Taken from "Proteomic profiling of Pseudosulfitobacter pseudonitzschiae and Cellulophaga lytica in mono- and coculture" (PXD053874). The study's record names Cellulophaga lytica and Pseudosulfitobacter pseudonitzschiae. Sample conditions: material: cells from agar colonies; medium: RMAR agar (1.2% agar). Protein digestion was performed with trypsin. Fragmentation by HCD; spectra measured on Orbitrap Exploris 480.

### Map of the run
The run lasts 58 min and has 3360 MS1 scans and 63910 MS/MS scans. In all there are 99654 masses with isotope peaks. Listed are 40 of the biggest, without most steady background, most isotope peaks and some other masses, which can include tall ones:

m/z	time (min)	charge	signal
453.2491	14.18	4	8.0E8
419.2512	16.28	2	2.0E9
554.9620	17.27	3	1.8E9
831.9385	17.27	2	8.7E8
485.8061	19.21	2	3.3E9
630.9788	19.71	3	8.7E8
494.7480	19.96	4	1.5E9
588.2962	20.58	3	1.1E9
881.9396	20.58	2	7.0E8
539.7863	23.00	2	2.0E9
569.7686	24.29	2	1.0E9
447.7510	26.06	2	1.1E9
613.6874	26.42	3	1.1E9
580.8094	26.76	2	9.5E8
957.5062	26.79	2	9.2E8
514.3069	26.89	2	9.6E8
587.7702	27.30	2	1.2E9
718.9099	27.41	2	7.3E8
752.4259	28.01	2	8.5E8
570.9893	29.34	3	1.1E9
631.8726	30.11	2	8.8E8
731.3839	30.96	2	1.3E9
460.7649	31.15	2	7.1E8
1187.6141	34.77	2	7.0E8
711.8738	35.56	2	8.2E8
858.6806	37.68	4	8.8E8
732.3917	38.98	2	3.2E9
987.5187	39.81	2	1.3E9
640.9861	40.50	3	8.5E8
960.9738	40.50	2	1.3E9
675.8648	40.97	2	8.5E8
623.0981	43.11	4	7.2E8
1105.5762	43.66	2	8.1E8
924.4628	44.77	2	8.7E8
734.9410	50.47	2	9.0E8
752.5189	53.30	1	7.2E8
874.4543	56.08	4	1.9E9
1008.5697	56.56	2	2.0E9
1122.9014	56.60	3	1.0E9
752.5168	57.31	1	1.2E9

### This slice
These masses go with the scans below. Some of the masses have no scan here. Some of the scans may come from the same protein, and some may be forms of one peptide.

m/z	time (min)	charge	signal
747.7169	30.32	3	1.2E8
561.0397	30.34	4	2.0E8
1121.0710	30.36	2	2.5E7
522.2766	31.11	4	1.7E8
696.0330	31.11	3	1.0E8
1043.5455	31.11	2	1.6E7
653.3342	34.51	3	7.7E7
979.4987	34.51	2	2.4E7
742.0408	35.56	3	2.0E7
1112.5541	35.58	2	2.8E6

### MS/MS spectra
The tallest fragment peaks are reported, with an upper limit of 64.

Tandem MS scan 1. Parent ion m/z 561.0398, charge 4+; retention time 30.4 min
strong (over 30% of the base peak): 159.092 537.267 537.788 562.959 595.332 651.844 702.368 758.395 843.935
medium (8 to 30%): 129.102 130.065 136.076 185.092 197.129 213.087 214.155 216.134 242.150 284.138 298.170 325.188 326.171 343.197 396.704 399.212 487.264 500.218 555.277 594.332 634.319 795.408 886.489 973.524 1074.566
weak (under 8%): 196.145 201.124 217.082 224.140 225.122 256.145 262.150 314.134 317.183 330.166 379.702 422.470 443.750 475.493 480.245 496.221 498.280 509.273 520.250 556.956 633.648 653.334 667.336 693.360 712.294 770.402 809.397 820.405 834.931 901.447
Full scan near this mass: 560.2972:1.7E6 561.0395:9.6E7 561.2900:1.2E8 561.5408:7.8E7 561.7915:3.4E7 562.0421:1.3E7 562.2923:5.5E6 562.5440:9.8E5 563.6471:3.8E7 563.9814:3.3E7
Fragment annotation: 136.076 (immonium Y), 159.092 (immonium W), 185.092 (PD-28 internal), 197.129 (PV internal), 213.087 (PD internal), 214.155 (a2), 216.134 (SK internal), 217.082 (TD internal), 224.140 (b2-18), 225.122 (b2-17), 242.150 (b2), 256.145 (PW-28 internal), 262.150 (y2), 284.138 (PW internal), 298.170 (y5^2), 314.134 (TPD internal), 317.183 (TSK internal), 325.188 (b3-18), 326.171 (b3-17), 330.166 (TDI internal), 343.197 (b3), 379.702 (y6^2), 399.212 (y3), 443.750 (y7^2), 475.493 (y16^4), 480.245 (TSKY internal), 487.264 (y8^2), 496.221 (PDPW internal), 498.280 (y4), 500.218 (DPWT internal), 537.267 (b5-18), 537.788 (y9^2), 555.277 (b5), 562.959 (y14^3), 594.332 (y10^2), 595.332 (y5), 633.648 (y16^3), 634.319 (b6-18), 651.844 (y11^2), 667.336 (y17^3), 693.360 (y12-18^2), 702.368 (y12^2), 712.294 (PDPWTD internal), 758.395 (y6), 795.408 (y13^2), 820.405 (b7-18), 834.931 (y14-18^2), 843.935 (y14^2), 886.489 (y7), 901.447 (y15^2), 973.524 (y8), 1074.566 (y9)
Candidate peptides:
1. QLTPDPWTDITSKYPVHSR	secure, 99%
Source protein: Small ribosomal subunit protein bS1 (Celly_0178, F0RGI8)

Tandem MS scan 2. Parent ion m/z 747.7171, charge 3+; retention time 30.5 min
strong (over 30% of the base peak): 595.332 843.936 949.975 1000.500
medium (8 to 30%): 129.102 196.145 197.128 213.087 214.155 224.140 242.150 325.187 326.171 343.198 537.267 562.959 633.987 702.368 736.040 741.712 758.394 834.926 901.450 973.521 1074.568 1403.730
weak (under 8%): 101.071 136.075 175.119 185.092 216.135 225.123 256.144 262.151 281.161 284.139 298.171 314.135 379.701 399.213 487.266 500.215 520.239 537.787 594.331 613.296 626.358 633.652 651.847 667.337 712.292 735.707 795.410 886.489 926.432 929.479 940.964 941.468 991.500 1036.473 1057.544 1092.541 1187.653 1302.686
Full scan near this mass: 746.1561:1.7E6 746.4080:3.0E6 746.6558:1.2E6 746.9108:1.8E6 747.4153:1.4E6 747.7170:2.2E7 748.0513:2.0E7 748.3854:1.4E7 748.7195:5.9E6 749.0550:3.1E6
The same neutral mass as scan 1, at another charge and at about the same time. Recurring here: that scan's y10^2, y11^2, y12^2, y13^2, y14^2, y15^2, y16^3 and y17^3.
Fragment annotation: 101.071 (a1), 136.075 (immonium Y), 175.119 (y1), 185.092 (PD-28 internal), 197.128 (PV internal), 213.087 (PD internal), 214.155 (a2), 216.135 (SK internal), 224.140 (b2-18), 225.123 (b2-17), 242.150 (b2), 256.144 (PW-28 internal), 262.151 (y2), 284.139 (PW internal), 298.171 (y5^2), 314.135 (TPD internal), 325.187 (b3-18), 326.171 (b3-17), 343.198 (b3), 379.701 (y6^2), 399.213 (y3), 487.266 (y8^2), 500.215 (DPWT internal), 537.267 (b5-18), 537.787 (y9^2), 594.331 (y10^2), 595.332 (y5), 613.296 (PWTDI internal), 633.652 (y16^3), 633.987 (y16^3 isotope), 651.847 (y11^2), 667.337 (y17^3), 702.368 (y12^2), 712.292 (PDPWTD internal), 741.712 (prec-18^3), 758.394 (y6), 795.410 (y13^2), 834.926 (y14-18^2), 843.936 (y14^2), 886.489 (y7), 901.450 (y15^2), 940.964 (y16-18^2), 941.468 (y16-17^2), 949.975 (y16^2), 973.521 (y8), 991.500 (y17-18^2), 1000.500 (y17^2), 1036.473 (b9-18), 1057.544 (y9-17), 1074.568 (y9), 1187.653 (y10), 1302.686 (y11), 1403.730 (y12)
Candidate peptides:
1. QLTPDPWTDITSKYPVHSR	secure, 99%
Source protein: Small ribosomal subunit protein bS1 (Celly_0178, F0RGI8)

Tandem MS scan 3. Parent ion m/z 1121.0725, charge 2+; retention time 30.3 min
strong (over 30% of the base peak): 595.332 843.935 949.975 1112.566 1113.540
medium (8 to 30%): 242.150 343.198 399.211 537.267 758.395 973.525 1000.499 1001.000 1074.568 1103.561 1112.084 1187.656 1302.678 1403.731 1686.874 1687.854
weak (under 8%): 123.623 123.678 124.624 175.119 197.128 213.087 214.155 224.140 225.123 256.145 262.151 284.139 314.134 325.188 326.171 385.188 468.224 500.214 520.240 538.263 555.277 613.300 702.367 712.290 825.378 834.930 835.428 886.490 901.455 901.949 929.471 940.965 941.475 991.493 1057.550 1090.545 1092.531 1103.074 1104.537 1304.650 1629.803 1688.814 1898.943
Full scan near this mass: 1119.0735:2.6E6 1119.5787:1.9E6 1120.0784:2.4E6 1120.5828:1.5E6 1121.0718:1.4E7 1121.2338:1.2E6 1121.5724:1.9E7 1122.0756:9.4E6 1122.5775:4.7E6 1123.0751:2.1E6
The same neutral mass as scan 1, at another charge and at about the same time. The peaks in common include that scan's y5, y6, y7, y8, y9, y12^2, y14^2 and y15^2.
Fragment annotation: 175.119 (y1), 197.128 (PV internal), 213.087 (PD internal), 214.155 (a2), 224.140 (b2-18), 225.123 (b2-17), 242.150 (b2), 256.145 (PW-28 internal), 262.151 (y2), 284.139 (PW internal), 314.134 (TPD internal), 325.188 (b3-18), 326.171 (b3-17), 343.198 (b3), 385.188 (PWT internal), 399.211 (y3), 500.214 (DPWT internal), 537.267 (b5-18), 555.277 (b5), 595.332 (y5), 613.300 (PWTDI internal), 702.367 (y12^2), 712.290 (PDPWTD internal), 758.395 (y6), 834.930 (y14-18^2), 835.428 (y14-17^2), 843.935 (y14^2), 886.490 (y7), 901.455 (y15^2), 901.949 (y15^2 isotope), 940.965 (y16-18^2), 941.475 (y16-18^2 isotope), 949.975 (y16^2), 973.525 (y8), 991.493 (y17-18^2), 1000.499 (y17^2), 1001.000 (y17^2 isotope), 1057.550 (y9-17), 1074.568 (y9), 1112.566 (prec-17^2), 1187.656 (y10), 1302.678 (y11), 1403.731 (y12), 1686.874 (y14), 1898.943 (y16)
Candidate peptides:
1. QLTPDPWTDITSKYPVHSR	secure, 99%
Source protein: Small ribosomal subunit protein bS1 (Celly_0178, F0RGI8)

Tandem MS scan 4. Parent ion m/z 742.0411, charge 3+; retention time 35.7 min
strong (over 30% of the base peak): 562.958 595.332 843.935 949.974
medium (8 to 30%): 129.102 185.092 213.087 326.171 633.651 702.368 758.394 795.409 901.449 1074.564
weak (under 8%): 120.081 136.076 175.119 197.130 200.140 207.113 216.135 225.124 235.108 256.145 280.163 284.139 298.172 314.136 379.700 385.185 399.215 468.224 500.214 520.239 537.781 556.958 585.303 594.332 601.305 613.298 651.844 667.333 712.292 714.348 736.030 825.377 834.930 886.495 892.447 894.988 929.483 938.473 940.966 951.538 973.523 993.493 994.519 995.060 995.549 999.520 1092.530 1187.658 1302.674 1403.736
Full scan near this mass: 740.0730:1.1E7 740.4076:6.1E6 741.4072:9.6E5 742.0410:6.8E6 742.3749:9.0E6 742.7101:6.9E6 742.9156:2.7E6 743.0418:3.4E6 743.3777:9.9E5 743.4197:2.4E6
Against scan 2, this peptide measures about 17.03 Da lighter. Shared peaks include scan 2's y12, y12^2, y13^2, y14^2, y15^2, y16^2, y16^3 and y17^3. Moved by the same mass: scan 2's b2 to 225.124, b3 to 326.171.
Fragment annotation: 136.076 (immonium Y), 175.119 (y1), 185.092 (PD-28 internal), 197.130 (a2), 207.113 (b2-18), 213.087 (PD internal), 216.135 (SK internal), 225.124 (b2), 256.145 (PW-28 internal), 284.139 (PW internal), 298.172 (y5^2), 314.136 (TPD internal), 326.171 (b3), 379.700 (y6^2), 385.185 (PWT internal), 399.215 (y3), 500.214 (DPWT internal), 520.239 (b5-18), 594.332 (y10^2), 595.332 (y5), 613.298 (PWTDI internal), 633.651 (y16^3), 651.844 (y11^2), 667.333 (y17^3), 702.368 (y12^2), 712.292 (PDPWTD internal), 714.348 (PWTDIT internal), 736.030 (prec-18^3), 758.394 (y6), 795.409 (y13^2), 834.930 (y14-18^2), 843.935 (y14^2), 886.495 (y7), 892.447 (y15-18^2), 901.449 (y15^2), 940.966 (y16-18^2), 949.974 (y16^2), 973.523 (y8), 1074.564 (y9), 1187.658 (y10), 1302.674 (y11), 1403.736 (y12)
Candidate peptides:
1. [-17.0265]-QLTPDPWTDITSKYPVHSR	secure, 99%
Source protein: Small ribosomal subunit protein bS1 (Celly_0178, F0RGI8)

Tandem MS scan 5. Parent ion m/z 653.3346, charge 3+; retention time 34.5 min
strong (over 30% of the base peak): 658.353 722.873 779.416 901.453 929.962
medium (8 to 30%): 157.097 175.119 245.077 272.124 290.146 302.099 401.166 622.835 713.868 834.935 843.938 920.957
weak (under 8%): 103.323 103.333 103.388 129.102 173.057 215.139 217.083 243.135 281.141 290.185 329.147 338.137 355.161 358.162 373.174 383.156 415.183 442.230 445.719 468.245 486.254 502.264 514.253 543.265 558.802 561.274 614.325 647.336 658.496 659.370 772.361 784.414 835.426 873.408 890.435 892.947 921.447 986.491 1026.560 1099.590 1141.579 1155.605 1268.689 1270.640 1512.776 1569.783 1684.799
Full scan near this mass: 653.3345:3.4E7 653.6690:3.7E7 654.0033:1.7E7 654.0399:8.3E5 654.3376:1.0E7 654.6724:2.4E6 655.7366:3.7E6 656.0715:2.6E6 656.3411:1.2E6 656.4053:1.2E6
Fragment annotation: 129.102 (a2), 157.097 (b2), 173.057 (GD internal), 175.119 (y1), 215.139 (LT internal), 217.083 (DE-28 internal), 243.135 (EI internal), 245.077 (DE internal), 272.124 (b3), 281.141 (y4^2), 290.146 (y2), 302.099 (GDE internal), 329.147 (EAQ internal), 358.162 (DEI internal), 373.174 (a4), 383.156 (b4-18), 401.166 (b4), 415.183 (GDEI internal), 442.230 (IEAQ internal), 445.719 (y7^2), 486.254 (a5), 502.264 (y8^2), 514.253 (b5), 543.265 (y4-18), 558.802 (y9^2), 561.274 (y4), 614.325 (y10-17^2), 622.835 (y10^2), 647.336 (prec-18^3), 658.353 (y11^2), 713.868 (y12-18^2), 722.873 (y12^2), 772.361 (y6-17), 779.416 (y13^2), 834.935 (b15^2), 835.426 (y14-17^2), 843.938 (y14^2), 873.408 (y7-17), 890.435 (y7), 892.947 (y15-17^2), 901.453 (y15^2), 920.957 (y16-18^2), 921.447 (y16-17^2), 929.962 (y16^2), 986.491 (y8-17)
Candidate peptides:
1. VGDEIEAQILTLDRDDR	secure, 99%
Source protein: Small ribosomal subunit protein bS1 (Celly_0178, F0RGI8)

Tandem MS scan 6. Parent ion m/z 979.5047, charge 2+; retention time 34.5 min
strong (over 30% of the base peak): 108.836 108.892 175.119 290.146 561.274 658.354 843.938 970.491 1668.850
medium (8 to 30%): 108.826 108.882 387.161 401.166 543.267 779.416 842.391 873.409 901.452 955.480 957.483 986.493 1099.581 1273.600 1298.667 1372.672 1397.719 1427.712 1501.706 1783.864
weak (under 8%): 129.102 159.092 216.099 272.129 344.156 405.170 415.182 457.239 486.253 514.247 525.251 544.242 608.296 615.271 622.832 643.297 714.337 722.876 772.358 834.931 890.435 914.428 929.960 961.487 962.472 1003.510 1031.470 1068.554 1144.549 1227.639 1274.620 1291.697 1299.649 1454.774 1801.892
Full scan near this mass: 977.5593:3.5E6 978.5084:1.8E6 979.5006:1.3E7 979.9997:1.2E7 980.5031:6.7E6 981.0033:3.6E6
Same neutral mass as scan 5, at another charge and at about the same time. Recurring here: scan 5's y7, y10^2, y11^2, y12^2, y13^2, y14^2, y15^2 and y16^2.
Fragment annotation: 129.102 (a2), 175.119 (y1), 272.129 (b3), 290.146 (y2), 387.161 (y3-18), 401.166 (b4), 405.170 (y3), 415.182 (GDEI internal), 514.247 (b5), 543.267 (y4-18), 544.242 (y4-17), 561.274 (y4), 622.832 (y10^2), 643.297 (b6), 658.354 (y11^2), 714.337 (b7), 722.876 (y12^2), 772.358 (y6-17), 779.416 (y13^2), 834.931 (b15^2), 842.391 (b8), 843.938 (y14^2), 873.409 (y7-17), 890.435 (y7), 901.452 (y15^2), 929.960 (y16^2), 955.480 (b9), 970.491 (prec-18^2), 986.493 (y8-17), 1003.510 (y8), 1068.554 (b10), 1099.581 (y9-17), 1227.639 (y10-17), 1298.667 (y11-17), 1397.719 (b13), 1427.712 (y12-17), 1668.850 (b15), 1783.864 (b16), 1801.892 (y15)
Candidate peptides:
1. VGDEIEAQILTLDRDDR	probable, 90%
Source protein: Small ribosomal subunit protein bS1 (Celly_0178, F0RGI8)
Probably mixed in: TNAGIEVEIYNDYTVEK (2+, m/z 979.48): 216.099 (b2), 344.156 (b4), 457.239 (b5), 1031.470 (y8), 1144.549 (y9), 1273.600 (y10), 1372.672 (y11), 1501.706 (y12)

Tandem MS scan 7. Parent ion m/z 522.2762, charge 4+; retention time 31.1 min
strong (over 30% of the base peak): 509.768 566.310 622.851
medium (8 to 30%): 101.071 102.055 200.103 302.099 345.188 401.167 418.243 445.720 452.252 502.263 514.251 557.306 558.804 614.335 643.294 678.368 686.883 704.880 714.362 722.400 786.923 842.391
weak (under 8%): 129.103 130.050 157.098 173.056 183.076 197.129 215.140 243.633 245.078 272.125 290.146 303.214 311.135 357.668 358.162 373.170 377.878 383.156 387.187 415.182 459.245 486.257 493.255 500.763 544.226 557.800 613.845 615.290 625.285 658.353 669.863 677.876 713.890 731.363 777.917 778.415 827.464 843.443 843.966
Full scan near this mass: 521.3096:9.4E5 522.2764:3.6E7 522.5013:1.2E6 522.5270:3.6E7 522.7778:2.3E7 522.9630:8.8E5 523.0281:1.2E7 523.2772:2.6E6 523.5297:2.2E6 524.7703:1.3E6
Relative to scan 6, this peptide measures about 128.08 Da heavier. Shared peaks include scan 6's b3, b4, b5, b6 and b8. Moved by the same mass, divided by the ion's charge: that scan's y10^2 to 686.883 (y11^2 here), y11^2 to 722.400 (y12^2 here), y12^2 to 786.923 (y13^2 here).
Fragment annotation: 101.071 (immonium Q), 102.055 (immonium E), 129.103 (a2), 157.098 (b2), 173.056 (GD internal), 197.129 (LT-18 internal), 200.103 (AQ internal), 215.140 (LT internal), 245.078 (DE internal), 272.125 (b3), 302.099 (GDE internal), 303.214 (y2), 345.188 (y5^2), 358.162 (DEI internal), 373.170 (a4), 377.878 (y9^3), 383.156 (b4-18), 401.167 (b4), 415.182 (GDEI internal), 418.243 (y3), 459.245 (y7^2), 486.257 (a5), 500.763 (y8-18^2), 509.768 (y8^2), 514.251 (b5), 557.306 (y9-18^2), 557.800 (y9-17^2), 566.310 (y9^2), 613.845 (y10-18^2), 614.335 (y10-17^2), 622.851 (y10^2), 625.285 (b6-18), 643.294 (b6), 677.876 (y11-18^2), 678.368 (y11-17^2), 686.883 (y11^2), 713.890 (y12-17^2), 722.400 (y12^2), 777.917 (y13-18^2), 778.415 (y13-17^2), 786.923 (y13^2), 842.391 (b8)
Candidate peptides:
1. VGDEIEAQILTLDRDDRK	secure, 99%
Source protein: Small ribosomal subunit protein bS1 (Celly_0178, F0RGI8)

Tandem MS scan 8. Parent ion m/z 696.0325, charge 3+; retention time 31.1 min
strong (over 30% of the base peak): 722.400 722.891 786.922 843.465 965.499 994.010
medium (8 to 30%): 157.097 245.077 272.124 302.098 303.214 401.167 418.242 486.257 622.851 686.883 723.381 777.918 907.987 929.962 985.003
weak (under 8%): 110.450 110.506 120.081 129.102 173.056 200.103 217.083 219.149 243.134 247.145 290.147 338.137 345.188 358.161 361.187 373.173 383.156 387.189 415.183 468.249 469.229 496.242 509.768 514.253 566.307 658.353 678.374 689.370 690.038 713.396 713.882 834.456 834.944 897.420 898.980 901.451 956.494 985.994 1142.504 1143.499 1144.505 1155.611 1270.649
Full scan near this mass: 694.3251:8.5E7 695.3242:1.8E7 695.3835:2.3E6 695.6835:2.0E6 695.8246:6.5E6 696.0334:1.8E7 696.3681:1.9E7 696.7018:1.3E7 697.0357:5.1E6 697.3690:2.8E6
Same neutral mass as scan 7, in a different charge state and at about the same time. The peaks in common include scan 7's y3, y5^2, y8^2, y9^2, y10^2, y11^2, y12^2 and y13^2.
Fragment annotation: 129.102 (a2), 157.097 (b2), 173.056 (GD internal), 200.103 (AQ internal), 217.083 (DE-28 internal), 243.134 (EI internal), 245.077 (DE internal), 272.124 (b3), 302.098 (GDE internal), 303.214 (y2), 345.188 (y5^2), 358.161 (DEI internal), 373.173 (a4), 383.156 (b4-18), 401.167 (b4), 415.183 (GDEI internal), 418.242 (y3), 486.257 (a5), 496.242 (b5-18), 509.768 (y8^2), 514.253 (b5), 566.307 (y9^2), 622.851 (y10^2), 678.374 (y11-17^2), 686.883 (y11^2), 689.370 (y5), 713.396 (y12-18^2), 713.882 (y12-17^2), 722.400 (y12^2), 777.918 (y13-18^2), 786.922 (y13^2), 834.456 (y14-18^2), 834.944 (y14-17^2), 843.465 (y14^2), 898.980 (y15-18^2), 907.987 (y15^2), 956.494 (y16-18^2), 965.499 (y16^2), 985.003 (y17-18^2), 994.010 (y17^2)
Candidate peptides:
1. VGDEIEAQILTLDRDDRK	secure, 99%
Source protein: Small ribosomal subunit protein bS1 (Celly_0178, F0RGI8)

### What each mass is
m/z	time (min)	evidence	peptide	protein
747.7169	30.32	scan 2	QLTPDPWTDITSKYPVHSR	Small ribosomal subunit protein bS1 (F0RGI8)
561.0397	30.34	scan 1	QLTPDPWTDITSKYPVHSR	Small ribosomal subunit protein bS1 (F0RGI8)
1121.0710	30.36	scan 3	QLTPDPWTDITSKYPVHSR	Small ribosomal subunit protein bS1 (F0RGI8)
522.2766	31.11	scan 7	VGDEIEAQILTLDRDDRK	Small ribosomal subunit protein bS1 (F0RGI8)
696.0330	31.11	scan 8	VGDEIEAQILTLDRDDRK	Small ribosomal subunit protein bS1 (F0RGI8)
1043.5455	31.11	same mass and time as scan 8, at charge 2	VGDEIEAQILTLDRDDRK	Small ribosomal subunit protein bS1 (F0RGI8)
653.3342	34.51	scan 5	VGDEIEAQILTLDRDDR	Small ribosomal subunit protein bS1 (F0RGI8)
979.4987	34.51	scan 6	VGDEIEAQILTLDRDDR	Small ribosomal subunit protein bS1 (F0RGI8)
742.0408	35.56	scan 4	[-17.0265]-QLTPDPWTDITSKYPVHSR	Small ribosomal subunit protein bS1 (F0RGI8)
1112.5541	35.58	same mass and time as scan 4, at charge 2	[-17.0265]-QLTPDPWTDITSKYPVHSR	Small ribosomal subunit protein bS1 (F0RGI8)

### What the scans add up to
- Scans 1, 2, 3, 4, 5, 6, 7 and 8: 3 peptides of Small ribosomal subunit protein bS1 (Celly_0178, F0RGI8). These scans cover residues 369-386 and 393-411 of its 610 residues.